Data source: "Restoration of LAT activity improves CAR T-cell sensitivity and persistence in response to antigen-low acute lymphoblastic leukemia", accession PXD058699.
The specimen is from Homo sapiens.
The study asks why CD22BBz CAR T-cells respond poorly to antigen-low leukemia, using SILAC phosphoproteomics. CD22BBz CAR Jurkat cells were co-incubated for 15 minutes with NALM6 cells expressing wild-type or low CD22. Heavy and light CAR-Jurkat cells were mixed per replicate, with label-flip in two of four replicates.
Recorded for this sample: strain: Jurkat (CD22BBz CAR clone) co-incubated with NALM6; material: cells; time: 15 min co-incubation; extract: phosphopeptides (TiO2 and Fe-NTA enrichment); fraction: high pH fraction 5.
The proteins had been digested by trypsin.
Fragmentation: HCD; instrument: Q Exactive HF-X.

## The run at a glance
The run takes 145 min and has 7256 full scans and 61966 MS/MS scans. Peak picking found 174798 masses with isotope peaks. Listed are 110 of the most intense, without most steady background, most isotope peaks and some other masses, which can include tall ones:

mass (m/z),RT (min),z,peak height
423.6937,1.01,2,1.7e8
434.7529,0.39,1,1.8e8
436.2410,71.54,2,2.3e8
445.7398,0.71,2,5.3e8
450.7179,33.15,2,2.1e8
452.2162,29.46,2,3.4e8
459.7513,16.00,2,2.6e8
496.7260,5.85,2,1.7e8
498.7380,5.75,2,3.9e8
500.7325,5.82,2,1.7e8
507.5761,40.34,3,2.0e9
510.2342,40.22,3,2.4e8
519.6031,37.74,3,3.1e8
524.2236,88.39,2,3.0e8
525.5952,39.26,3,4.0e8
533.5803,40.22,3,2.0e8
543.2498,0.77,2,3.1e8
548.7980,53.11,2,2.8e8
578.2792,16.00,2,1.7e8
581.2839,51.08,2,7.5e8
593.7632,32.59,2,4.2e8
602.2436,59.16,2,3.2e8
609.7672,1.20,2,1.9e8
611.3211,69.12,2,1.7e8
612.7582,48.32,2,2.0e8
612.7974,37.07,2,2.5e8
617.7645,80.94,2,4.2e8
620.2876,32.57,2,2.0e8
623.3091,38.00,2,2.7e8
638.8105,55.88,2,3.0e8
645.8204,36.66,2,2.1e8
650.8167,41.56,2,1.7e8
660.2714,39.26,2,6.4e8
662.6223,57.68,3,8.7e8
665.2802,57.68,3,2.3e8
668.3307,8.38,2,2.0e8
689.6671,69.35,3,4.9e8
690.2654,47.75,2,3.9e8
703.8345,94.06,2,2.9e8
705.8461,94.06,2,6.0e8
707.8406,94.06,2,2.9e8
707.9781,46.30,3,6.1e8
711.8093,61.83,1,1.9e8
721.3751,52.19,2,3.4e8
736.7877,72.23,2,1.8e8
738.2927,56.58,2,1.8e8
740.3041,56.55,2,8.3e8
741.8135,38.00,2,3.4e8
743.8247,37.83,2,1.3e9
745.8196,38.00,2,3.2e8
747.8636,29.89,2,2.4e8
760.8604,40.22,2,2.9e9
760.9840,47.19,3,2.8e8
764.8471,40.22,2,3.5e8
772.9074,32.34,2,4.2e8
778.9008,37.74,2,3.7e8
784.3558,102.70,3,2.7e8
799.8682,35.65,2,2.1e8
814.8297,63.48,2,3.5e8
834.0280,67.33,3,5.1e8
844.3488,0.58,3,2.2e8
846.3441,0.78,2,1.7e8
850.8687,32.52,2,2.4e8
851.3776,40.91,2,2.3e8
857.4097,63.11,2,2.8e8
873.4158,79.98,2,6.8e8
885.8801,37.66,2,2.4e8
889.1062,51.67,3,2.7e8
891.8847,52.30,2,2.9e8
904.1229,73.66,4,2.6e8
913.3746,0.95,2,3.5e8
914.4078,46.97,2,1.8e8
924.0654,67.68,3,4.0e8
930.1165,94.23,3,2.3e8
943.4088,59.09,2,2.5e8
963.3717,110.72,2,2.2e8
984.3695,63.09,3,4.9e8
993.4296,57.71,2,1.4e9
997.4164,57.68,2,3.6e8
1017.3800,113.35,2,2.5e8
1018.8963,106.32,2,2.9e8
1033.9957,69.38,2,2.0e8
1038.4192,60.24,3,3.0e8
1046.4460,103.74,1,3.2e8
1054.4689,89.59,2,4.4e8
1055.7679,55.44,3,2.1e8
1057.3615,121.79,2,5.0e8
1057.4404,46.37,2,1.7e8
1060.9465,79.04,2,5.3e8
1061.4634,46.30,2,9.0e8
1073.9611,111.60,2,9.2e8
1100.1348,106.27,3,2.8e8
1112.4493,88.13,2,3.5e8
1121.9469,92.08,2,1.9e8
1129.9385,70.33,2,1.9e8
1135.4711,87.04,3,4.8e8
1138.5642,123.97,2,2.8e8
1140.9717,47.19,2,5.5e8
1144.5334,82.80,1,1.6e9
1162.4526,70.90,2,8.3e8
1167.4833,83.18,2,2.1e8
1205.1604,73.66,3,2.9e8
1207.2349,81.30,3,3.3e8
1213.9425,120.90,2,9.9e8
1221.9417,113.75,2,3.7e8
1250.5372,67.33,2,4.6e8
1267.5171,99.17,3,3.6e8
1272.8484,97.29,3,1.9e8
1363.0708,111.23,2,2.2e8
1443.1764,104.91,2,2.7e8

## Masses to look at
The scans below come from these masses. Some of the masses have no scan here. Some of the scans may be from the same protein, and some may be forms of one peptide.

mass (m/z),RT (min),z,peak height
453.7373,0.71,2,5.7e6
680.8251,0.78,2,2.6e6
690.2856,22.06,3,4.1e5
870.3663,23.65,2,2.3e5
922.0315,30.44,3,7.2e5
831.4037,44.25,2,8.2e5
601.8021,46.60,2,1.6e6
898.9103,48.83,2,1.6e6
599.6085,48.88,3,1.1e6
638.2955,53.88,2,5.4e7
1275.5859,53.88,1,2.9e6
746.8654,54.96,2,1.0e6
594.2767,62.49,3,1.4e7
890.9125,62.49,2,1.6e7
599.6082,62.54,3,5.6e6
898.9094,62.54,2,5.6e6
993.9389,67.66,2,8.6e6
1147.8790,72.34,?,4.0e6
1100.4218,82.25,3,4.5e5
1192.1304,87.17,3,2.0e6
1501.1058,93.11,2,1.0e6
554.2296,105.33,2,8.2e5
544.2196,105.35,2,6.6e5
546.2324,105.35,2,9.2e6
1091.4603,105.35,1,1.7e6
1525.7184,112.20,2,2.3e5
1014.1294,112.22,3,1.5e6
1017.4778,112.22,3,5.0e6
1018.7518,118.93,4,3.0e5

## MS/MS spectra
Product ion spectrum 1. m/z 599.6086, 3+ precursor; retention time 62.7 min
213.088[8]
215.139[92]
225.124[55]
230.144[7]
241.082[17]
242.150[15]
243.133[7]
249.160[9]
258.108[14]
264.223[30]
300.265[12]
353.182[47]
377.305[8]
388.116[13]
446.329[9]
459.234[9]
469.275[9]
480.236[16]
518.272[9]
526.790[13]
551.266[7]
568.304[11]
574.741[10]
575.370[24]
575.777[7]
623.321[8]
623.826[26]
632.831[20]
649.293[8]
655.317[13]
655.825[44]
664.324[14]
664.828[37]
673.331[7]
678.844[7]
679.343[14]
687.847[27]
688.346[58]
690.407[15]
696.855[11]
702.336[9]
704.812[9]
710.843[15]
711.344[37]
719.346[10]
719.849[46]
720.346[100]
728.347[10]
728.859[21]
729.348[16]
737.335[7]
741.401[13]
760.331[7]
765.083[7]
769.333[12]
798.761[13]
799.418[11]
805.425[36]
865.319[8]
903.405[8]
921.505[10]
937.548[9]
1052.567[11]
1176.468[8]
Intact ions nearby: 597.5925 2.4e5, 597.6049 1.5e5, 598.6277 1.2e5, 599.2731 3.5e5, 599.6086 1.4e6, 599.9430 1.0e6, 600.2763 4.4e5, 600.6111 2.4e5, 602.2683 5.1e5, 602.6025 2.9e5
Top hit: ELQEM[Oxidation]DK[Label:2H(4)]DDES[Phospho]LIK[Label:2H(4)]
Confidence: high
Close rivals: n/a
From: Rho GDP-dissociation inhibitor 2 (ARHGDIB, P52566)
Annotation: 215.139 a_2, 225.124 b_2-H2O, 243.133 b_2, 264.223 y_2, 353.182 b_3-H2O, 377.305 y_3, 446.329 y_4-H3PO4, 469.275 y_8-H3PO4++, 518.272 y_8++, 526.790 y_9-H3PO4++, 575.370 y_5-H3PO4, 575.777 y_9++, 649.293 y_10++, 664.828 y_11-H3PO4++, 690.407 y_6-H3PO4, 704.812 y_11-H2O++, 728.859 y_12-H3PO4++, 769.333 y_12-NH3++, 805.425 y_7-H3PO4, 903.405 y_7, 937.548 y_8-H3PO4, 1052.567 y_9-H3PO4

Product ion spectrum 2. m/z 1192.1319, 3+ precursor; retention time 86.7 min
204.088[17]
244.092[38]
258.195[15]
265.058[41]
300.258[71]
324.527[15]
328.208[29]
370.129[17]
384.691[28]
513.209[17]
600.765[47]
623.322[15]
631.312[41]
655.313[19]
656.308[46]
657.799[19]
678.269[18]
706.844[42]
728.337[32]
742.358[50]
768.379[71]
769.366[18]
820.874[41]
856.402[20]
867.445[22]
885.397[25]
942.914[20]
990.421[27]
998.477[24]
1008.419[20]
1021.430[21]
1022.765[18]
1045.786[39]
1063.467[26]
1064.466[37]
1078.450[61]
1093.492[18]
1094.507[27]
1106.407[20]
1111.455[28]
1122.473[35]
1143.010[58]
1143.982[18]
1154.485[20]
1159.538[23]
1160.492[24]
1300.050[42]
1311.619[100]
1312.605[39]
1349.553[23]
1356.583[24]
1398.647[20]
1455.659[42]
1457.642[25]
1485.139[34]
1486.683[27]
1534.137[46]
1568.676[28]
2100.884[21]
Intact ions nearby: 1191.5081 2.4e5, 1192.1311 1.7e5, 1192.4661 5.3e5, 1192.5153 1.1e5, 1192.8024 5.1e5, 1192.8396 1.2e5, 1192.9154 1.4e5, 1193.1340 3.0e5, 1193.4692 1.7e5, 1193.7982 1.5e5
Top hit: DQPS[Phospho]PC[Carbamidomethyl]LSS[Phospho]AEDSGVDEGQGSPSEMVHSSEFR[Label:13C(6)]
Confidence: low
Close rivals: DQPS[Phospho]PC[Carbamidomethyl]LS[Phospho]SAEDSGVDEGQGSPSEMVHSSEFR[Label:13C(6)] (very low); DQPS[Phospho]PC[Carbamidomethyl]LSSAEDS[Phospho]GVDEGQGSPSEMVHSSEFR[Label:13C(6)] (very low)
Localization is not certain.
From: Pleckstrin homology domain-containing family M member 2 (PLEKHM2, Q8IWE5)
Annotation under the best match: 244.092 b_2, 265.058 internal PS[Phospho], 328.208 y_2, 384.691 y_6++, 631.312 y_5, 656.308 y_11++, 728.337 y_13++, 768.379 y_6, 820.874 y_15++, 867.445 y_7, 885.397 y_16++, 942.914 y_17++, 998.477 y_8, 1064.466 y_20++, 1300.050 y_25-H3PO4++, 1311.619 y_11, 1356.583 y_26-H3PO4++, 1398.647 y_12, 1455.659 y_13, 1485.139 y_28-H3PO4++, 1534.137 y_28++

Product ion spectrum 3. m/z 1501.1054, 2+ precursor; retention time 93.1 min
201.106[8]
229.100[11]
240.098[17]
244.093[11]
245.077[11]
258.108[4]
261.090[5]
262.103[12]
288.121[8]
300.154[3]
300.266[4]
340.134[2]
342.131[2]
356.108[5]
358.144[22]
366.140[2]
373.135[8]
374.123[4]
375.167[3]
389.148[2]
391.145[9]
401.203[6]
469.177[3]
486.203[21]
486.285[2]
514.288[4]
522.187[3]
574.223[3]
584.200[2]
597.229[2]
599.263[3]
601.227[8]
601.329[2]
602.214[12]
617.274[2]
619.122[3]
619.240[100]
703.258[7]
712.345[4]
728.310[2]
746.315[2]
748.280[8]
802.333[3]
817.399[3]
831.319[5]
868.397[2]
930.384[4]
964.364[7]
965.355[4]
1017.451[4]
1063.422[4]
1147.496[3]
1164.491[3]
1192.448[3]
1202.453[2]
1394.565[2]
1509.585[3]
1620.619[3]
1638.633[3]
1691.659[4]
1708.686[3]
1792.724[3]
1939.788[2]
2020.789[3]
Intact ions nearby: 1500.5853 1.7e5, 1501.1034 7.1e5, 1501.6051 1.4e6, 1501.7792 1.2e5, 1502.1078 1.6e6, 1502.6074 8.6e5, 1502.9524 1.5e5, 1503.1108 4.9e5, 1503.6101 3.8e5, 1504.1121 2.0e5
Top hit: TGEILSESSMENDDEATEVTDEPMEQD
Confidence: high
Close rivals: n/a
From: Serine/threonine-protein phosphatase 4 regulatory subunit 2 (PPP4R2, Q9NY27)
Annotation: 201.106 internal PM-CO, 229.100 internal PM, 240.098 internal EQ-H2O, 244.093 y_2-H2O, 245.077 y_2-NH3, 258.108 internal EQ, 261.090 internal ME, 262.103 y_2, 288.121 b_3, 300.154 internal GEI, 340.134 internal EPM-H2O, 342.131 internal DEP, 358.144 internal EPM, 373.135 y_3-H2O, 374.123 y_3-NH3, 389.148 internal MEQ, 391.145 y_3, 401.203 b_4, 486.203 internal PMEQ, 514.288 b_5, 522.187 y_4, 601.227 y_5-H2O, 601.329 b_6, 602.214 y_5-NH3, 619.240 y_5, 712.345 b_7-H2O, 748.280 y_6, 817.399 b_8, 964.364 y_8, 1017.451 b_10-H2O, 1063.422 y_9, 1164.491 b_11, 1192.448 y_10, 1620.619 b_15-NH3, 1691.659 b_16-NH3, 1708.686 b_16, 1792.724 b_17-NH3, 2020.789 b_19-NH3

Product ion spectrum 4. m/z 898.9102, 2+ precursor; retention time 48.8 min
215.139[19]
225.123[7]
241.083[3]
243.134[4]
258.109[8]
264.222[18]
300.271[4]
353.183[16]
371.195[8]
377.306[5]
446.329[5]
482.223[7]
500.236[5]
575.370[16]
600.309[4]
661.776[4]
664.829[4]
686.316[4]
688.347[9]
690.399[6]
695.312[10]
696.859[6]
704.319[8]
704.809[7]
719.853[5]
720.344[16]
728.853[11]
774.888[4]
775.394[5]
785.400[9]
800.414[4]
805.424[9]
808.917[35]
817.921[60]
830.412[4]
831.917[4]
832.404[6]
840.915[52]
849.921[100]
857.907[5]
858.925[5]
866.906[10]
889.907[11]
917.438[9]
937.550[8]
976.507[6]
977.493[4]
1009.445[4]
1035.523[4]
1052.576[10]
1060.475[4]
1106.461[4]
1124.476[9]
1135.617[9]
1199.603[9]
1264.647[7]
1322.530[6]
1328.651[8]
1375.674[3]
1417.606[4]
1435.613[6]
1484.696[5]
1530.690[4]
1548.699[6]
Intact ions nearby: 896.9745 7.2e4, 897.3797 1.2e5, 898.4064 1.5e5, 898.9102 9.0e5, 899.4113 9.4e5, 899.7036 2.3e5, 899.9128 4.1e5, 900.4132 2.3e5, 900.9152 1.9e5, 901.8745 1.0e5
The same neutral mass as scan 1, at another charge, but 14 min earlier. The peaks in common include that scan's b_2, y_2 and y_3.
Top hit: ELQEM[Oxidation]DK[Label:2H(4)]DDES[Phospho]LIK[Label:2H(4)]
Confidence: high
Close rivals: n/a
From: Rho GDP-dissociation inhibitor 2 (ARHGDIB, P52566)
Annotation: 215.139 a_2, 225.123 b_2-H2O, 243.134 b_2, 258.109 internal QE, 264.222 y_2, 353.183 b_3-H2O, 371.195 b_3, 377.306 y_3, 446.329 y_4-H3PO4, 482.223 b_4-H2O, 500.236 b_4, 575.370 y_5-H3PO4, 600.309 y_10-H3PO4++, 661.776 b_11-H3PO4++, 664.829 y_11-H3PO4++, 690.399 y_6-H3PO4, 704.809 y_11-H2O++, 728.853 y_12-H3PO4++, 785.400 y_13-H3PO4++, 805.424 y_7-H3PO4, 849.921 precursor-H3PO4++, 866.906 precursor-CH4SO++, 889.907 precursor-H2O++, 937.550 y_8-H3PO4, 1009.445 b_8, 1035.523 y_8, 1052.576 y_9-H3PO4, 1060.475 b_9-CH4SO, 1106.461 b_9-H2O, 1124.476 b_9, 1199.603 y_10-H3PO4, 1322.530 b_11-H3PO4, 1328.651 y_11-H3PO4, 1435.613 b_12-H3PO4, 1548.699 b_13-H3PO4

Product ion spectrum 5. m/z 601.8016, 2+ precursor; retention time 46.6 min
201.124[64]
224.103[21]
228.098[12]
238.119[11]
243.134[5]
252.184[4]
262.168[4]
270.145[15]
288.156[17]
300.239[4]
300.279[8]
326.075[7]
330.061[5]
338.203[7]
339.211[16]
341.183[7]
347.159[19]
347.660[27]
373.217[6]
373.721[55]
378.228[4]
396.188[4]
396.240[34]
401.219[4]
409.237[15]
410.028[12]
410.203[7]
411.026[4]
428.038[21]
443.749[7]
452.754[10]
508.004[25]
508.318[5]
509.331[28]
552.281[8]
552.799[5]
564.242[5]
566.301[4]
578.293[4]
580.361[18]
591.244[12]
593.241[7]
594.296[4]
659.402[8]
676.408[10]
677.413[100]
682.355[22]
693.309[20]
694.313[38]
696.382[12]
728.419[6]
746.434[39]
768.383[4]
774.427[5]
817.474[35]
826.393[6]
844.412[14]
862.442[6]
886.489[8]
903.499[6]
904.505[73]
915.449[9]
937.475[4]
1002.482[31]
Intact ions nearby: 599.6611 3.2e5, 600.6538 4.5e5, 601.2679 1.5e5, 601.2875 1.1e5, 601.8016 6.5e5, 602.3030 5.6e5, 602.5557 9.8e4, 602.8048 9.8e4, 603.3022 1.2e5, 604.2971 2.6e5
Top hit: SLSAS[Phospho]PALGSTK[Label:2H(4)]
Confidence: high
Close rivals: n/a
From: NAD kinase (NADK, O95544)
Annotation: 201.124 b_2, 252.184 y_2, 270.145 b_3-H2O, 288.156 b_3, 326.075 internal SAS[Phospho], 339.211 y_7++, 341.183 b_4-H2O, 373.721 y_8-H3PO4++, 378.228 y_4-H2O, 396.240 y_4, 409.237 y_9-H3PO4++, 452.754 y_10-H3PO4++, 580.361 y_6, 659.402 y_7-H2O, 677.413 y_7, 746.434 y_8-H3PO4, 817.474 y_9-H3PO4, 844.412 y_8, 904.505 y_10-H3PO4, 915.449 y_9, 1002.482 y_10

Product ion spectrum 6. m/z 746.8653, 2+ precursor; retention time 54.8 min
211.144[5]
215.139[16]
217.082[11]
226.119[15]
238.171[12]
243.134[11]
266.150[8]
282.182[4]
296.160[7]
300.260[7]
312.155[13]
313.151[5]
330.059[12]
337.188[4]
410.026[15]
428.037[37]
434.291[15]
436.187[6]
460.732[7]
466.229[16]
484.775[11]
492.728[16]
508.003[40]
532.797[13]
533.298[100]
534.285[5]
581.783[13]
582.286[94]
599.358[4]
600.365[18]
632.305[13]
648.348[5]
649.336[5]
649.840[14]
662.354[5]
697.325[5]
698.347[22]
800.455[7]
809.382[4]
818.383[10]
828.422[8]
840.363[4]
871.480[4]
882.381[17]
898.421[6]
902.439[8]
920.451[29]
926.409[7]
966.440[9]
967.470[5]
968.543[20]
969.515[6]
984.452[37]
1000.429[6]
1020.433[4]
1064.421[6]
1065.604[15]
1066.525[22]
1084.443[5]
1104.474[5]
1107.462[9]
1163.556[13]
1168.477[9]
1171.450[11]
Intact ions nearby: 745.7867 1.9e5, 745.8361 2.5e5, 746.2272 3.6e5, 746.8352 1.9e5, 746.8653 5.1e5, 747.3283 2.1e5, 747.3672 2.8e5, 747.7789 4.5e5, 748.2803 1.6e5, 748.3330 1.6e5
Top hit: ESLPPAAEPS[Phospho]PVSK[Label:2H(4)]
Confidence: high
Close rivals: n/a
From: p21-activated protein kinase-interacting protein 1 (PAK1IP1, Q9NWT1)
Annotation: 211.144 internal LP, 217.082 b_2, 238.171 y_2, 266.150 internal PPA, 312.155 b_3-H2O, 337.188 internal PPAA, 434.291 y_4, 466.229 internal PPAAE, 484.775 y_10-H3PO4++, 533.298 y_11-H3PO4++, 582.286 y_11++, 600.365 y_6-H3PO4, 698.347 y_6, 800.455 y_8-H3PO4, 809.382 y_7-H2O, 871.480 y_9-H3PO4, 898.421 y_8, 968.543 y_10-H3PO4, 1065.604 y_11-H3PO4, 1066.525 y_10, 1163.556 y_11

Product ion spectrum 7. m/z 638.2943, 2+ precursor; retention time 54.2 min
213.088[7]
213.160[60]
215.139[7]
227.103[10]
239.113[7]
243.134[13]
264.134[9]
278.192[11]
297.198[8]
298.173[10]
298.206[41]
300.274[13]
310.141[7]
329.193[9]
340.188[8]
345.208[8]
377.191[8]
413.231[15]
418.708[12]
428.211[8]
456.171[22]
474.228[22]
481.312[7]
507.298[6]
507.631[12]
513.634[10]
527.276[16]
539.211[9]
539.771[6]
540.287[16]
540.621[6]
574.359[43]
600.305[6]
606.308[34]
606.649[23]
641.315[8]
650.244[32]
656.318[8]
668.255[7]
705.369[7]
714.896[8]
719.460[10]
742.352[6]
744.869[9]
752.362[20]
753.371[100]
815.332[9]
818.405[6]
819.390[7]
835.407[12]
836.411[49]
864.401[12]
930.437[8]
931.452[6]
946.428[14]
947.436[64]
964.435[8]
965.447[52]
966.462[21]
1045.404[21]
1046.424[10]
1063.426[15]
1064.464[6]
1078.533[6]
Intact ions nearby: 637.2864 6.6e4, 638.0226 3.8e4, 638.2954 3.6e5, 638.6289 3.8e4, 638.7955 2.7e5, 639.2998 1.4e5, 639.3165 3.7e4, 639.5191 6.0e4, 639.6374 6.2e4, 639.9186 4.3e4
Top hit: VIET[Phospho]PENDFK[Label:2H(4)]
Confidence: high
Close rivals: n/a
From: Nuclear speckle splicing regulatory protein 1 (NSRP1, Q9H0G5)
Annotation: 213.160 b_2, 298.206 y_2, 377.191 y_6++, 413.231 y_3, 418.708 y_7-H3PO4++, 456.171 internal PEND, 527.276 y_4, 539.771 y_9-H3PO4++, 656.318 y_5, 753.371 y_6, 836.411 y_7-H3PO4, 965.447 y_8-H3PO4, 1063.426 y_8, 1078.533 y_9-H3PO4

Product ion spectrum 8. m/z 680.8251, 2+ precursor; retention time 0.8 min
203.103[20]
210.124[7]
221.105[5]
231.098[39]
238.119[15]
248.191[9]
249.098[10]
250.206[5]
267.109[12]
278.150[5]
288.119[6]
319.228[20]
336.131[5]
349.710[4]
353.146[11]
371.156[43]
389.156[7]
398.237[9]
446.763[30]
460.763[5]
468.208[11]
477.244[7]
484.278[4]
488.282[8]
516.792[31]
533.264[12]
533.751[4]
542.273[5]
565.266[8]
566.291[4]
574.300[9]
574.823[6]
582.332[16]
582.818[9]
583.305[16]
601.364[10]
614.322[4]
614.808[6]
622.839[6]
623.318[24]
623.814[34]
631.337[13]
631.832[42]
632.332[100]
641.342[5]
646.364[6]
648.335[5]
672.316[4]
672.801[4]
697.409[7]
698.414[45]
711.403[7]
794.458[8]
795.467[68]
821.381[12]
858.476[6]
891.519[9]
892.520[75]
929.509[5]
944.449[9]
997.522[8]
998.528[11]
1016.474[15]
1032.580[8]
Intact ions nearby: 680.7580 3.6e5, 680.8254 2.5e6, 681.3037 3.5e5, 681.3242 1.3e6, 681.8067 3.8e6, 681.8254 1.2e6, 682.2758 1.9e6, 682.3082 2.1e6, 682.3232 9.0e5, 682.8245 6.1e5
Top hit: TEGT[Phospho]PPPPGQPAK[Label:2H(4)]
Confidence: high
Close rivals: n/a
From: Probable E3 ubiquitin-protein ligase HECTD4 (HECTD4, Q9Y4D8)
Annotation: 203.103 a_2, 231.098 b_2, 288.119 b_3, 319.228 y_3, 349.710 y_7++, 371.156 b_4-H3PO4, 398.237 y_8++, 446.763 y_9++, 468.208 b_5-H3PO4, 477.244 internal PPPGQ, 488.282 y_10-H3PO4++, 516.792 y_11-H3PO4++, 565.266 b_6-H3PO4, 574.300 internal PPPPGQ, 601.364 y_6, 631.832 precursor-H3PO4++, 672.316 precursor-NH3++, 698.414 y_7, 795.467 y_8, 892.520 y_9, 944.449 b_10-H3PO4, 1032.580 y_11-H3PO4

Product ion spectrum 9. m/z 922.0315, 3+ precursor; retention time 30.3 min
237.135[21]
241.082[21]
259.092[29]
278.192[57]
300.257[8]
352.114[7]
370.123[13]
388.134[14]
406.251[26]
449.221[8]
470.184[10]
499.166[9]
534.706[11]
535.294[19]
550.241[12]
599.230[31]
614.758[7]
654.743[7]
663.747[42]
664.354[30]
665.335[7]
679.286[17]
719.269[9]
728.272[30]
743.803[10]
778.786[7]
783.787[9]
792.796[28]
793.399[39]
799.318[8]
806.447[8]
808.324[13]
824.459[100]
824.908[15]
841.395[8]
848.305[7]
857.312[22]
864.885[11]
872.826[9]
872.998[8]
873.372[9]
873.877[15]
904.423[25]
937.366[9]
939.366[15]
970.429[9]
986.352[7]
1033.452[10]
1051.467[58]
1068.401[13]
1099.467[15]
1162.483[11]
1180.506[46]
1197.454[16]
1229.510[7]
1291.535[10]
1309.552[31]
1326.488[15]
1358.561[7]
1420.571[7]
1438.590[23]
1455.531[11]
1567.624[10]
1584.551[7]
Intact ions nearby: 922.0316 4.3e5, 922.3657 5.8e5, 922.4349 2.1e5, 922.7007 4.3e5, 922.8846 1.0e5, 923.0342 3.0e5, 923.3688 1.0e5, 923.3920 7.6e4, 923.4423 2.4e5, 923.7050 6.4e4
Top hit: VHDR[Label:13C(6)]S[Phospho]EEEEEEEEEEEEEQPR[Label:13C(6)]
Confidence: high
Close rivals: n/a
From: DDB1- and CUL4-associated factor 8 (DCAF8, Q5TAQ9)
Annotation: 237.135 b_2, 241.082 internal EE-H2O, 259.092 internal EE, 278.192 y_2, 370.123 internal EEE-H2O, 388.134 internal EEE, 406.251 y_3, 470.184 b_7++, 534.706 b_8++, 535.294 y_4, 550.241 b_9-H3PO4++, 599.230 b_9++, 614.758 b_10-H3PO4++, 654.743 b_10-H2O++, 663.747 b_10++, 679.286 b_11-H3PO4++, 719.269 b_11-H2O++, 728.272 b_11++, 743.803 b_12-H3PO4++, 783.787 b_12-H2O++, 792.796 b_12++, 808.324 b_13-H3PO4++, 841.395 b_7-H3PO4, 848.305 b_13-H2O++, 857.312 b_13++, 904.423 y_7-H2O, 937.366 b_15-H3PO4++, 939.366 b_7, 970.429 b_8-H3PO4, 986.352 b_15++, 1033.452 y_8-H2O, 1051.467 y_8, 1068.401 b_8, 1099.467 b_9-H3PO4, 1162.483 y_9-H2O, 1180.506 y_9, 1197.454 b_9, 1291.535 y_10-H2O, 1309.552 y_10, 1326.488 b_10, 1420.571 y_11-H2O, 1438.590 y_11, 1455.531 b_11, 1567.624 y_12

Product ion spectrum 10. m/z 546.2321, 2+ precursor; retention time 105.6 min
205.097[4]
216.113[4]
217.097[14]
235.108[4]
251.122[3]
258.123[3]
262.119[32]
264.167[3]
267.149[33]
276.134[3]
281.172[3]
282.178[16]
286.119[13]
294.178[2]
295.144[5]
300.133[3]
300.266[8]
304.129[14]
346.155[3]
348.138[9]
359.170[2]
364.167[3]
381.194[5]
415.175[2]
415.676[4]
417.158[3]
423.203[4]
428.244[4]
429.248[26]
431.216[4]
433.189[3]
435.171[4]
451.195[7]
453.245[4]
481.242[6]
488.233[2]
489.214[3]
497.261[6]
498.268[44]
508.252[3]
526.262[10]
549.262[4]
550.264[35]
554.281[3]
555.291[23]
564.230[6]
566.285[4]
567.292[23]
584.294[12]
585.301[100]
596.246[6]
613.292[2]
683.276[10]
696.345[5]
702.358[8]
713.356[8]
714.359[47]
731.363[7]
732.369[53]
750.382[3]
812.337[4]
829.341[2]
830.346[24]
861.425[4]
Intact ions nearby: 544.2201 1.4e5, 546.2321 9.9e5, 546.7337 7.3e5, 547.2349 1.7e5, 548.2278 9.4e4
Top hit: GGFFSS[Phospho]FMK[Label:2H(4)]
Confidence: high
Close rivals: n/a
From: Tyrosine-protein kinase ABL2 (ABL2, P42684)
Annotation: 205.097 internal GF, 217.097 internal FS-H2O, 235.108 internal FS, 262.119 b_3, 264.167 y_2-H2O, 267.149 internal FF-CO, 282.178 y_2, 295.144 internal FF, 415.676 y_6++, 429.248 y_3, 489.214 y_7++, 498.268 y_4-H3PO4, 585.301 y_5-H3PO4, 596.246 y_4, 683.276 y_5, 732.369 y_6-H3PO4, 812.337 y_6-H2O, 830.346 y_6

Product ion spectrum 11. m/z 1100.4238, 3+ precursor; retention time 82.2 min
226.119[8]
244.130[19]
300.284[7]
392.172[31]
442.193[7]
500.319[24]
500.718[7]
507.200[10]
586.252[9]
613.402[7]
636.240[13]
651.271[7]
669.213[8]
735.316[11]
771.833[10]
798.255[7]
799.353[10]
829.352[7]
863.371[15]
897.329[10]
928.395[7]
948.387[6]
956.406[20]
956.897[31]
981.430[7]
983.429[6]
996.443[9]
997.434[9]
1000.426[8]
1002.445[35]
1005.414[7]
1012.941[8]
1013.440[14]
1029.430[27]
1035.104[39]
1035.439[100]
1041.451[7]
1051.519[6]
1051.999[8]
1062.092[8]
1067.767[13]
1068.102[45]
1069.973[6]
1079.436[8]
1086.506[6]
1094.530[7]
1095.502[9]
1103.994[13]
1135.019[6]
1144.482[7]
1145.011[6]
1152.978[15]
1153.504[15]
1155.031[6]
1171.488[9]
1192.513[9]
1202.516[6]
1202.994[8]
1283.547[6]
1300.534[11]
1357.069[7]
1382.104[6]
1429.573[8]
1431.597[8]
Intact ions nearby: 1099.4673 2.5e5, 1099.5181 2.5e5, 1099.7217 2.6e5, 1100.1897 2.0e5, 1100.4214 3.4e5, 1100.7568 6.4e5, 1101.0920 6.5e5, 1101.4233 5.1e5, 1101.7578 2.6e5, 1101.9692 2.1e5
Top hit: KDS[Phospho]EEEVS[Phospho]LLGS[Phospho]QDIEEGNHQVEDGC[Carbamidomethyl]R
Confidence: fairly high
Close rivals: n/a
From: V-type proton ATPase 116 kDa subunit a 2 (ATP6V0A2, Q9Y487)
Annotation: 226.119 b_2-H2O, 244.130 b_2, 392.172 y_3, 442.193 b_4-H3PO4, 500.718 y_8++, 507.200 y_4, 586.252 y_10++, 636.240 y_5, 669.213 b_5, 735.316 y_6, 771.833 y_13++, 798.255 b_6, 799.353 b_7-H3PO4, 829.352 y_14++, 863.371 y_7, 897.329 b_7, 956.406 y_17-H3PO4++, 1000.426 y_8, 1012.941 y_18-H3PO4++, 1013.440 y_18-H3PO4++ M+1, 1067.767 precursor-H3PO4+++, 1068.102 precursor-H3PO4+++ M+1, 1079.436 b_9-H3PO4, 1152.978 y_20-H3PO4++, 1171.488 y_10, 1192.513 b_10-H3PO4, 1202.516 y_21-H3PO4++, 1300.534 y_11, 1429.573 y_12

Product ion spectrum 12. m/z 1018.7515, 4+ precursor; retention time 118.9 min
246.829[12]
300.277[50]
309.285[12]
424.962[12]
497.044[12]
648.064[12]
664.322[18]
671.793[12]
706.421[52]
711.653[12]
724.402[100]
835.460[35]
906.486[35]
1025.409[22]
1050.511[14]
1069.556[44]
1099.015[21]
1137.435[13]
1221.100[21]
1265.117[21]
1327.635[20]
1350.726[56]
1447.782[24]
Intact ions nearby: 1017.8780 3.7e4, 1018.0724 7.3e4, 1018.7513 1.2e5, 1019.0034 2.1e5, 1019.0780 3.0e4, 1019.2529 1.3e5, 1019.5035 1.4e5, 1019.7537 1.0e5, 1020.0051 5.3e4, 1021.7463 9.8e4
Top hit: ADSHEGEVAEGK[Label:2H(4)]LPS[Phospho]PPGPQELLDSPPALYAEPLDSLR[Label:13C(6)]
Confidence: low
Close rivals: ADSHEGEVAEGK[Label:2H(4)]LPSPPGPQELLDS[Phospho]PPALYAEPLDSLR[Label:13C(6)] (very low)
Localization is not certain.
From: Docking protein 1 (DOK1, Q99704), if the peptide is right
Annotation under the best match: 664.322 b_13++, 706.421 y_6, 724.402 y_13++, 835.460 y_7, 906.486 y_8, 1025.409 b_10, 1069.556 y_9, 1327.635 b_13, 1350.726 y_12, 1447.782 y_13

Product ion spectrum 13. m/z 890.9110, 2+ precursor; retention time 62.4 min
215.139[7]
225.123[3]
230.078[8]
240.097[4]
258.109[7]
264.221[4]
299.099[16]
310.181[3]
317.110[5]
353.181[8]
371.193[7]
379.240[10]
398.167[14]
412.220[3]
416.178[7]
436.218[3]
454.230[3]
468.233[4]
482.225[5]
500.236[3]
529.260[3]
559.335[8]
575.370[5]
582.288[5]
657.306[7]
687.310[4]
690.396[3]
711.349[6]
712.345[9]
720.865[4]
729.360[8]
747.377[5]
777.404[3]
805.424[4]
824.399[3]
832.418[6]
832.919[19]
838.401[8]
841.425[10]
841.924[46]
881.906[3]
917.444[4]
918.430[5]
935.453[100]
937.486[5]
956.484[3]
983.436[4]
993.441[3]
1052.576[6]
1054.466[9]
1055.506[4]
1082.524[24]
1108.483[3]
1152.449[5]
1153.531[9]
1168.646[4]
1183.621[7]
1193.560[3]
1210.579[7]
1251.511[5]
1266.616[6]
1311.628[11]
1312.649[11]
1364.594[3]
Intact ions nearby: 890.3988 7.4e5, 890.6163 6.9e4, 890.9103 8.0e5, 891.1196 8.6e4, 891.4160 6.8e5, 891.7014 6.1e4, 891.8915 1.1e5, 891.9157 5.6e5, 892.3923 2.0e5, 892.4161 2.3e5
Relative to scan 4, this peptide measures about 16.00 Da lighter. The peaks in common include that scan's b_3, b_4 and y_2. Moved by the same mass: that scan's b_8 to 993.441, b_9 to 1108.483.
Top hit: ELQEMDK[Label:2H(4)]DDES[Phospho]LIK[Label:2H(4)]
Confidence: high
Close rivals: n/a
From: Rho GDP-dissociation inhibitor 2 (ARHGDIB, P52566)
Annotation: 215.139 a_2, 225.123 b_2-H2O, 264.221 y_2, 353.181 b_3-H2O, 371.193 b_3, 482.225 b_4-H2O, 500.236 b_4, 575.370 y_5-H3PO4, 690.396 y_6-H3PO4, 720.865 y_12-H3PO4++, 777.404 y_13-H3PO4++, 805.424 y_7-H3PO4, 841.924 precursor-H3PO4++, 881.906 precursor-H2O++, 993.441 b_8, 1052.576 y_9-H3PO4, 1108.483 b_9, 1183.621 y_10-H3PO4, 1312.649 y_11-H3PO4

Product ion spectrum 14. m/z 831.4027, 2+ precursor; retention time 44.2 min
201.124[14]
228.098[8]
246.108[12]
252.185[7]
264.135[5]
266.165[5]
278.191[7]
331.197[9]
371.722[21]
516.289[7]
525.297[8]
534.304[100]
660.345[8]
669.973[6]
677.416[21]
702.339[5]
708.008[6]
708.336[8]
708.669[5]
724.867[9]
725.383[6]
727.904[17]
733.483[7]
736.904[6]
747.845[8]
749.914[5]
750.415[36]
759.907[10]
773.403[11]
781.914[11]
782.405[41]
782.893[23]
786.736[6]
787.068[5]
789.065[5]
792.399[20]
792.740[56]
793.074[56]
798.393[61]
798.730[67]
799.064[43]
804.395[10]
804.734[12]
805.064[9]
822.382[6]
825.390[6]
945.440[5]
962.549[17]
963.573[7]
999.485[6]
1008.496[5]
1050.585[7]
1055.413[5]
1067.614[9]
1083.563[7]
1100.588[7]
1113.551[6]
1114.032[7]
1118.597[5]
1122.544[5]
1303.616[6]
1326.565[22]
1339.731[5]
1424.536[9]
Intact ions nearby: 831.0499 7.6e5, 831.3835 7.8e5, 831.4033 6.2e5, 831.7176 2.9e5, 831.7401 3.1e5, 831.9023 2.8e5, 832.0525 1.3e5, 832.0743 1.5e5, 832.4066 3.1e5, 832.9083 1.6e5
Top hit: TSGLSSS[Phospho]PSTPTQVTK[Label:2H(4)]
Confidence: low
Close rivals: TSGLS[Phospho]SSPSTPTQVTK[Label:2H(4)] (very low); TSGLSS[Phospho]SPSTPTQVTK[Label:2H(4)] (very low)
Localization is not certain.
From: 5'-AMP-activated protein kinase subunit gamma-2 (PRKAG2, Q9UGJ0), if the peptide is right
Annotation under the best match: 228.098 b_3-H2O, 246.108 b_3, 252.185 y_2, 516.289 y_10-H3PO4++, 677.416 y_6, 782.405 precursor-H3PO4++, 962.549 y_9, 1118.597 y_11-H3PO4, 1303.616 y_12

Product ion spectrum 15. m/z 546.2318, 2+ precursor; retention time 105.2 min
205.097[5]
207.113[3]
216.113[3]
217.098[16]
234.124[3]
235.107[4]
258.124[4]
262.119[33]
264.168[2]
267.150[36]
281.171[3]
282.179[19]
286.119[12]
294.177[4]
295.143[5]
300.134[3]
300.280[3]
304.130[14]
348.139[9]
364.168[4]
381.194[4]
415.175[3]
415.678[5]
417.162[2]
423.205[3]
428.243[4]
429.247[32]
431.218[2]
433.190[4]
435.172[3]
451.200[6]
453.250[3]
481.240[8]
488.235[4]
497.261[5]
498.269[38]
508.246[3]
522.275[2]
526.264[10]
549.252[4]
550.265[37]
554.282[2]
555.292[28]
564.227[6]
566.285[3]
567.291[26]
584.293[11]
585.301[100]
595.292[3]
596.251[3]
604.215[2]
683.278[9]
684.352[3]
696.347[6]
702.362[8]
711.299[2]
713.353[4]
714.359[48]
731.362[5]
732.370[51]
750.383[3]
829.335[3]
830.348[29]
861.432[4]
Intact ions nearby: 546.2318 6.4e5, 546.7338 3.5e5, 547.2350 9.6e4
Same precursor as scan 10 and at about the same time. The peaks in common include scan 10's b_3, y_2, y_3, y_4, y_5, y_6 and y_6++.
Top hit: GGFFSS[Phospho]FMK[Label:2H(4)]
Confidence: fairly high
Close rivals: n/a
From: Tyrosine-protein kinase ABL2 (ABL2, P42684)
Annotation: 205.097 internal GF, 207.113 internal FS-CO, 217.098 internal FS-H2O, 234.124 a_3, 235.107 internal FS, 262.119 b_3, 264.168 y_2-H2O, 267.150 internal FF-CO, 282.179 y_2, 295.143 internal FF, 415.678 y_6++, 429.247 y_3, 498.269 y_4-H3PO4, 585.301 y_5-H3PO4, 596.251 y_4, 683.278 y_5, 732.370 y_6-H3PO4, 830.348 y_6

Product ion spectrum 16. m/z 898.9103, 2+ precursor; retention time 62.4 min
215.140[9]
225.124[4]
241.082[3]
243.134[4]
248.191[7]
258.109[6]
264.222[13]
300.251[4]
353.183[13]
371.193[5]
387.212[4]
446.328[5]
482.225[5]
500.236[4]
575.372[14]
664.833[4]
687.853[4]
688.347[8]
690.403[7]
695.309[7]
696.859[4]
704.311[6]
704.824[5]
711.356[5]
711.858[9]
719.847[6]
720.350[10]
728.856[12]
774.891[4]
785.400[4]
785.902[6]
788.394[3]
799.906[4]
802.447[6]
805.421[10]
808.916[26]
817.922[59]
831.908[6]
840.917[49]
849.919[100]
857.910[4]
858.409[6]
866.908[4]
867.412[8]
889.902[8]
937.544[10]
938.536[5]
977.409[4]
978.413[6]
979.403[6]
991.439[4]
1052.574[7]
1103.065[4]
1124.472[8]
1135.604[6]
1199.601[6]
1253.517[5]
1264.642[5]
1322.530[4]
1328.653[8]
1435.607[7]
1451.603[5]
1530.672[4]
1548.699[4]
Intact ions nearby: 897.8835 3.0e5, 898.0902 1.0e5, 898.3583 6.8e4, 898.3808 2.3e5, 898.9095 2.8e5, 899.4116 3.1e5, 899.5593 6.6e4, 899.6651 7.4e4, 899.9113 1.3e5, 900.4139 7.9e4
Same precursor as scan 4, but 14 min later. Recurring here: scan 4's b_2, b_3, b_4, b_9 and y_2.
Top hit: ELQEM[Oxidation]DK[Label:2H(4)]DDES[Phospho]LIK[Label:2H(4)]
Confidence: high
Close rivals: n/a
From: Rho GDP-dissociation inhibitor 2 (ARHGDIB, P52566)
Annotation: 215.140 a_2, 225.124 b_2-H2O, 243.134 b_2, 258.109 internal QE, 264.222 y_2, 353.183 b_3-H2O, 371.193 b_3, 446.328 y_4-H3PO4, 482.225 b_4-H2O, 500.236 b_4, 575.372 y_5-H3PO4, 664.833 y_11-H3PO4++, 690.403 y_6-H3PO4, 728.856 y_12-H3PO4++, 785.400 y_13-H3PO4++, 785.902 y_13-H3PO4++ M+1, 805.421 y_7-H3PO4, 849.919 precursor-H3PO4++, 866.908 precursor-CH4SO++, 867.412 precursor-CH4SO++ M+1, 889.902 precursor-H2O++, 937.544 y_8-H3PO4, 991.439 b_8-H2O, 1052.574 y_9-H3PO4, 1124.472 b_9, 1199.601 y_10-H3PO4, 1253.517 b_10, 1322.530 b_11-H3PO4, 1328.653 y_11-H3PO4, 1548.699 b_13-H3PO4

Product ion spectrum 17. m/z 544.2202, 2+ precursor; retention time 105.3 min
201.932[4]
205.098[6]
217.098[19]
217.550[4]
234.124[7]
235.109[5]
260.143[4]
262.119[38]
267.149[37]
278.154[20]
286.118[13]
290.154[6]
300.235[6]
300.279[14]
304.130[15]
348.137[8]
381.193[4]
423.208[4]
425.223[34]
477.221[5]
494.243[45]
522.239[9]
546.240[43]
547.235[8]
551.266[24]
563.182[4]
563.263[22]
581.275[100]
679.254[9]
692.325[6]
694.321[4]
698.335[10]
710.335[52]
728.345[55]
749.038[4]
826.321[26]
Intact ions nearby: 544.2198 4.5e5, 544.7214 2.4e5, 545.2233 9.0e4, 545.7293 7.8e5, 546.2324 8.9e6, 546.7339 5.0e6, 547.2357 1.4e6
Against scan 15, this peptide measures about 4.02 Da lighter. Recurring here: that scan's b_3. Shifted by that mass: that scan's y_2 to 278.154, y_3 to 425.223, y_5 to 679.254, y_6 to 826.321.
Top hit: GGFFSS[Phospho]FMK
Confidence: fairly high
Close rivals: GGFFS[Phospho]SFMK (very low)
Localization is not certain.
From: Tyrosine-protein kinase ABL2 (ABL2, P42684)
Annotation under the best match: 205.098 internal GF, 217.098 internal FS-H2O, 234.124 a_3, 235.109 internal FS, 260.143 y_2-H2O, 262.119 b_3, 278.154 y_2, 425.223 y_3, 494.243 y_4-H3PO4, 581.275 y_5-H3PO4, 679.254 y_5, 728.345 y_6-H3PO4, 826.321 y_6

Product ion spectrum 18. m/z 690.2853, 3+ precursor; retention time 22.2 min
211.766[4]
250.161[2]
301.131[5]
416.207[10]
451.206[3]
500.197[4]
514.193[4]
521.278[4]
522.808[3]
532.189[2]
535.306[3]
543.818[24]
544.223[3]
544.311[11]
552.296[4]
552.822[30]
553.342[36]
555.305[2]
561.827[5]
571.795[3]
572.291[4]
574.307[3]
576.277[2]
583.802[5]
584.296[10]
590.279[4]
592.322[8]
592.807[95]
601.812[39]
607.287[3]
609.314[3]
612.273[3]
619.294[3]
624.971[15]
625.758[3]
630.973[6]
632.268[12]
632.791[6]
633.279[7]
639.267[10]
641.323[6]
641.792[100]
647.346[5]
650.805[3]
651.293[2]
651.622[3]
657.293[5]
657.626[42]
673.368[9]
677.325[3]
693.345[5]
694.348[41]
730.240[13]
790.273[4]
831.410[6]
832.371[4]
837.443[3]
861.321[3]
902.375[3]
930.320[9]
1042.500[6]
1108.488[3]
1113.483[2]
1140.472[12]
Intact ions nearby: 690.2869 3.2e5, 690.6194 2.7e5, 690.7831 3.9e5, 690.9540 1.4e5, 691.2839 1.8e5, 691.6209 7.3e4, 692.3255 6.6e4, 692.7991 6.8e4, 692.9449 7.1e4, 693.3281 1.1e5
Top hit: SR[Label:13C(6)]S[Phospho]DEEAS[Phospho]PLHPAC[Carbamidomethyl]SQK[Label:2H(4)]
Confidence: medium
Close rivals: S[Phospho]R[Label:13C(6)]SDEEAS[Phospho]PLHPAC[Carbamidomethyl]SQK[Label:2H(4)] (very low)
Localization is not certain.
From: Pleckstrin homology domain-containing family M member 2 (PLEKHM2, Q8IWE5)
Annotation under the best match: 250.161 b_2, 416.207 y_7++, 514.193 b_9-H3PO4++, 521.278 y_9++, 532.189 b_4, 544.223 internal PAC[Carbamidomethyl]SQ, 639.267 b_11-H3PO4++, 657.626 precursor-H3PO4+++, 677.325 y_6-NH3, 694.348 y_6, 790.273 b_6, 831.410 y_7, 861.321 b_7, 930.320 b_8-H3PO4, 1140.472 b_10-H3PO4

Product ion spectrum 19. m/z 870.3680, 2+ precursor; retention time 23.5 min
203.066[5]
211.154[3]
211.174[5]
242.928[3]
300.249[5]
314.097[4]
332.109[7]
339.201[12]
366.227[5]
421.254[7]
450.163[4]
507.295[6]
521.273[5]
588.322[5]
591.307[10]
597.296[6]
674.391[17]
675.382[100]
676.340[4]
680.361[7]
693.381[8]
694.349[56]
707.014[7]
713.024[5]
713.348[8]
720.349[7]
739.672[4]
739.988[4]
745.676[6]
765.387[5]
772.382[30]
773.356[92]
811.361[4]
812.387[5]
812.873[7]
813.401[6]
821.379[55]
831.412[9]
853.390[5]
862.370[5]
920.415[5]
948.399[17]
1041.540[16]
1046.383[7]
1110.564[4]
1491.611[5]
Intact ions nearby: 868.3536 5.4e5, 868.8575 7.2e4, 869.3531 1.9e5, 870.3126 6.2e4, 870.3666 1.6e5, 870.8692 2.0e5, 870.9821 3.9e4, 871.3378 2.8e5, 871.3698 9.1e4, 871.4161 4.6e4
Top hit: SDEEAS[Phospho]PLHPAC[Carbamidomethyl]SQK[Label:2H(4)]
Confidence: high
Close rivals: n/a
From: Pleckstrin homology domain-containing family M member 2 (PLEKHM2, Q8IWE5)
Annotation: 203.066 b_2, 314.097 b_3-H2O, 332.109 b_3, 366.227 y_3, 521.273 y_9++, 591.307 y_11-H3PO4++, 597.296 y_5, 676.340 y_6-H2O, 694.349 y_6, 720.349 y_13-H3PO4++, 813.401 y_7-H2O, 821.379 precursor-H3PO4++, 831.412 y_7, 948.399 b_9-H3PO4, 1041.540 y_9, 1046.383 b_9, 1110.564 y_10-H3PO4, 1491.611 b_14-H3PO4

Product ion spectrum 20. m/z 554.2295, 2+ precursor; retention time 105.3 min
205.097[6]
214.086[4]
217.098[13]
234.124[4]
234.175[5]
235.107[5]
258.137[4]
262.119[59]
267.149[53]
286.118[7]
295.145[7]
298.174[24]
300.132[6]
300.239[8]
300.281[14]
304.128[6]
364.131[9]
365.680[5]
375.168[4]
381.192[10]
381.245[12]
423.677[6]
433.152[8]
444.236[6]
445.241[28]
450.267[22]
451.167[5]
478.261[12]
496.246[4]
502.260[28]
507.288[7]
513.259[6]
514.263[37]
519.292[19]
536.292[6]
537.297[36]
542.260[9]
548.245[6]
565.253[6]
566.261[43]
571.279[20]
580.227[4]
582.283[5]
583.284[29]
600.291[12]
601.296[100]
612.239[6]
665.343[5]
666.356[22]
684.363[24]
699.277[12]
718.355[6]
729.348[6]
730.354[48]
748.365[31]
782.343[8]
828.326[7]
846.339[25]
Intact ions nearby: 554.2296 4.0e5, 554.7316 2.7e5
Against scan 10, this peptide measures about 15.99 Da heavier. Recurring here: scan 10's b_3. Moved by the same mass: scan 10's y_2 to 298.174, y_3 to 445.241, y_4 to 612.239, y_5 to 699.277, y_6 to 846.339.
Top hit: GGFFSS[Phospho]FM[Oxidation]K[Label:2H(4)]
Confidence: high
Close rivals: n/a
From: Tyrosine-protein kinase ABL2 (ABL2, P42684)
Annotation: 234.124 a_3, 234.175 y_2-CH4SO, 262.119 b_3, 298.174 y_2, 381.245 y_3-CH4SO, 423.677 y_6++, 445.241 y_3, 514.263 y_4-H3PO4, 548.245 y_4-CH4SO, 601.296 y_5-H3PO4, 612.239 y_4, 699.277 y_5, 748.365 y_6-H3PO4, 782.343 y_6-CH4SO, 828.326 y_6-H2O, 846.339 y_6

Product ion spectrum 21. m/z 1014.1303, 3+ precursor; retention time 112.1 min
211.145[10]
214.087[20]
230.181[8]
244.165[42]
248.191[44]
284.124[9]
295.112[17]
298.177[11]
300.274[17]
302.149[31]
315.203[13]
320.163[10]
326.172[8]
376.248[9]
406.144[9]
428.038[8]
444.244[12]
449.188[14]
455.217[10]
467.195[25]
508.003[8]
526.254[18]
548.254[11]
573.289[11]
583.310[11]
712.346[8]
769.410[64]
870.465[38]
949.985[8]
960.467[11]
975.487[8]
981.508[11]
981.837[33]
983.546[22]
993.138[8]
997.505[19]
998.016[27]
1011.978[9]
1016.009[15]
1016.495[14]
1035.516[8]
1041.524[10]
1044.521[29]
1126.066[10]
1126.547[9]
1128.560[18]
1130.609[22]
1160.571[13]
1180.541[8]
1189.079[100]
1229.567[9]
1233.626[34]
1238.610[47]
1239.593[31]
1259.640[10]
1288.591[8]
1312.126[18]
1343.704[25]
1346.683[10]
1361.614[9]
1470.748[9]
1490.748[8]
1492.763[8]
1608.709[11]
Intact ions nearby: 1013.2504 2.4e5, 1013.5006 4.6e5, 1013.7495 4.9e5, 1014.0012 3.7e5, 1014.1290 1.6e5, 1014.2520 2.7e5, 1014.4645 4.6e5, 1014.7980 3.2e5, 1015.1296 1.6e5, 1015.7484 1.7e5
Top hit: ATFM[Oxidation]VGS[Phospho]YGPRPEEYEFLTPVEEAPK
Confidence: high
Close rivals: n/a
From: Rho GDP-dissociation inhibitor 2 (ARHGDIB, P52566)
Annotation: 244.165 y_2, 295.112 internal FM[Oxidation], 298.177 y_3-NH3, 302.149 b_3-H2O, 315.203 y_3, 320.163 b_3, 326.172 internal PVE, 444.244 y_4, 449.188 b_4-H2O, 455.217 internal PVEE, 467.195 b_4, 526.254 internal PVEEA, 548.254 b_5-H2O, 573.289 y_5, 769.410 y_7, 870.465 y_8, 983.546 y_9, 1016.009 y_17++, 1035.516 y_18-H2O++, 1044.521 y_18++, 1126.066 y_19++, 1130.609 y_10, 1160.571 y_20-H3PO4++, 1189.079 y_21-H3PO4++, 1229.567 y_21-NH3++, 1238.610 y_22-H3PO4++, 1259.640 y_11, 1312.126 y_23-H3PO4++

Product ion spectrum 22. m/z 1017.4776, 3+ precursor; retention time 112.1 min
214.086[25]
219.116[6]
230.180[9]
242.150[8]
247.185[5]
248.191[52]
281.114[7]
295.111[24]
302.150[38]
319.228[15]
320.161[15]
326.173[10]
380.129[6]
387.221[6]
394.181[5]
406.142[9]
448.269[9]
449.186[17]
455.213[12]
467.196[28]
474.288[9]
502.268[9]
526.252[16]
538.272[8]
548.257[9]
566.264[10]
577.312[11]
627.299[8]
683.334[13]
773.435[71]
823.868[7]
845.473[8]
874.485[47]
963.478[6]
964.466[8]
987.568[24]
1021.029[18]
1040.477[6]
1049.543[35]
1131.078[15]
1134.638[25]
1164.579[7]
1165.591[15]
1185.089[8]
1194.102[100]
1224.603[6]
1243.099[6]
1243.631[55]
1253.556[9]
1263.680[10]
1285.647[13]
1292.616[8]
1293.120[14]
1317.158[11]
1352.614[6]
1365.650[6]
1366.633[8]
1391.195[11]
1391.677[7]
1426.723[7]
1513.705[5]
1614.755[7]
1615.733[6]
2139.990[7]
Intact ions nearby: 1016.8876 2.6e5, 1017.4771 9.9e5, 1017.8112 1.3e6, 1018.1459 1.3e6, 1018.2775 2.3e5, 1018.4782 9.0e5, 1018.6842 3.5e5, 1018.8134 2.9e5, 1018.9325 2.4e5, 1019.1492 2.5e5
Compared with scan 21, the neutral mass is about 10.04 Da heavier. Shared peaks include scan 21's b_3 and b_4. Moved by the same mass, divided by the ion's charge: scan 21's y_17++ to 1021.029, y_18++ to 1049.543, y_19++ to 1131.078.
Top hit: ATFM[Oxidation]VGS[Phospho]YGPR[Label:13C(6)]PEEYEFLTPVEEAPK[Label:2H(4)]
Confidence: high
Close rivals: n/a
From: Rho GDP-dissociation inhibitor 2 (ARHGDIB, P52566)
Annotation: 230.180 y_2-H2O, 248.191 y_2, 295.111 internal FM[Oxidation], 302.150 b_3-H2O, 319.228 y_3, 320.161 b_3, 326.173 internal PVE, 387.221 y_7++, 394.181 internal FM[Oxidation]V, 448.269 y_4, 449.186 b_4-H2O, 455.213 internal PVEE, 467.196 b_4, 502.268 b_5-CH4SO, 526.252 internal PVEEA, 538.272 a_5, 548.257 b_5-H2O, 566.264 b_5, 577.312 y_5, 773.435 y_7, 874.485 y_8, 987.568 y_9, 1021.029 y_17++, 1049.543 y_18++, 1131.078 y_19++, 1134.638 y_10, 1165.591 y_20-H3PO4++, 1194.102 y_21-H3PO4++, 1243.631 y_22-H3PO4++, 1263.680 y_11, 1292.616 y_22++, 1293.120 y_22++ M+1, 1317.158 y_23-H3PO4++

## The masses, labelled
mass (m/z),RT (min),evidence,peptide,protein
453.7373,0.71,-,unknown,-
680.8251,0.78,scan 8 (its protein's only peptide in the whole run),TEGT[Phospho]PPPPGQPAK[Label:2H(4)],HECTD4 (rests on one peptide)
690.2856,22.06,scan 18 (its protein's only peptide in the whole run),SR[Label:13C(6)]S[Phospho]DEEAS[Phospho]PLHPAC[Carbamidomethyl]SQK[Label:2H(4)] (site uncertain),PLEKHM2 (rests on one peptide)
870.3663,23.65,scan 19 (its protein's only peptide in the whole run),SDEEAS[Phospho]PLHPAC[Carbamidomethyl]SQK[Label:2H(4)],PLEKHM2 (rests on one peptide)
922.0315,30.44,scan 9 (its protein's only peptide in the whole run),VHDR[Label:13C(6)]S[Phospho]EEEEEEEEEEEEEQPR[Label:13C(6)],DCAF8 (rests on one peptide)
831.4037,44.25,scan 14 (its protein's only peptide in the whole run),TSGLSSS[Phospho]PSTPTQVTK[Label:2H(4)] (only a guess),"PRKAG2, if the peptide is right (rests on one peptide)"
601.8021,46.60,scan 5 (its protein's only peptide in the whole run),SLSAS[Phospho]PALGSTK[Label:2H(4)],NADK (rests on one peptide)
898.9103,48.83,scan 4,ELQEM[Oxidation]DK[Label:2H(4)]DDES[Phospho]LIK[Label:2H(4)],ARHGDIB
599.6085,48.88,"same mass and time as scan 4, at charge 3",ELQEM[Oxidation]DK[Label:2H(4)]DDES[Phospho]LIK[Label:2H(4)],ARHGDIB
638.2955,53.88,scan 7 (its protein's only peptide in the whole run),VIET[Phospho]PENDFK[Label:2H(4)],NSRP1 (rests on one peptide)
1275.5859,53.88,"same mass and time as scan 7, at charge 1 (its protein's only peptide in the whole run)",VIET[Phospho]PENDFK[Label:2H(4)],NSRP1 (rests on one peptide)
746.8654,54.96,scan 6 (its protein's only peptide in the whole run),ESLPPAAEPS[Phospho]PVSK[Label:2H(4)],PAK1IP1 (rests on one peptide)
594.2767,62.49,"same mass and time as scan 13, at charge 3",ELQEMDK[Label:2H(4)]DDES[Phospho]LIK[Label:2H(4)],ARHGDIB
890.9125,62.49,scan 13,ELQEMDK[Label:2H(4)]DDES[Phospho]LIK[Label:2H(4)],ARHGDIB
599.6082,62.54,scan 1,ELQEM[Oxidation]DK[Label:2H(4)]DDES[Phospho]LIK[Label:2H(4)],ARHGDIB
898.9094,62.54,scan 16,ELQEM[Oxidation]DK[Label:2H(4)]DDES[Phospho]LIK[Label:2H(4)],ARHGDIB
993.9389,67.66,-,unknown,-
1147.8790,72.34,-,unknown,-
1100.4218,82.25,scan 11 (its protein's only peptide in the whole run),KDS[Phospho]EEEVS[Phospho]LLGS[Phospho]QDIEEGNHQVEDGC[Carbamidomethyl]R,ATP6V0A2 (rests on one peptide)
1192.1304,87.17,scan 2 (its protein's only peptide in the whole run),DQPS[Phospho]PC[Carbamidomethyl]LSS[Phospho]AEDSGVDEGQGSPSEMVHSSEFR[Label:13C(6)] (site uncertain),PLEKHM2 (rests on one peptide)
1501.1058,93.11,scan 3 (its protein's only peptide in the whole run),TGEILSESSMENDDEATEVTDEPMEQD,PPP4R2 (rests on one peptide)
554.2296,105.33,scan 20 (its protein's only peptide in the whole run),GGFFSS[Phospho]FM[Oxidation]K[Label:2H(4)],ABL2 (rests on one peptide)
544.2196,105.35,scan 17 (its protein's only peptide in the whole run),GGFFSS[Phospho]FMK (site uncertain),ABL2 (rests on one peptide)
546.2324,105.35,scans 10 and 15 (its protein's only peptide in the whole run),GGFFSS[Phospho]FMK[Label:2H(4)],ABL2 (rests on one peptide)
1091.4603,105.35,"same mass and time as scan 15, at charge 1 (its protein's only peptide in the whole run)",GGFFSS[Phospho]FMK[Label:2H(4)],ABL2 (rests on one peptide)
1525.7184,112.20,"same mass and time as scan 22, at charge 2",ATFM[Oxidation]VGS[Phospho]YGPR[Label:13C(6)]PEEYEFLTPVEEAPK[Label:2H(4)],ARHGDIB
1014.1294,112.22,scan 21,ATFM[Oxidation]VGS[Phospho]YGPRPEEYEFLTPVEEAPK,ARHGDIB
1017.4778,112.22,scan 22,ATFM[Oxidation]VGS[Phospho]YGPR[Label:13C(6)]PEEYEFLTPVEEAPK[Label:2H(4)],ARHGDIB
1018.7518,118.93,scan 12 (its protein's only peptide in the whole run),ADSHEGEVAEGK[Label:2H(4)]LPS[Phospho]PPGPQELLDSPPALYAEPLDSLR[Label:13C(6)] (only a guess),"DOK1, if the peptide is right (rests on one peptide)"

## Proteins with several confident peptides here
- Scans 1, 4, 13, 16, 21 and 22: 2 peptides of Rho GDP-dissociation inhibitor 2 (ARHGDIB, P52566). These scans cover residues 34-47 and 139-164 of its 201 residues.
- Scans 2, 18 and 19: 3 peptides of Pleckstrin homology domain-containing family M member 2 (PLEKHM2, Q8IWE5). These scans cover residues 327-343 and 556-587 of its 1019 residues.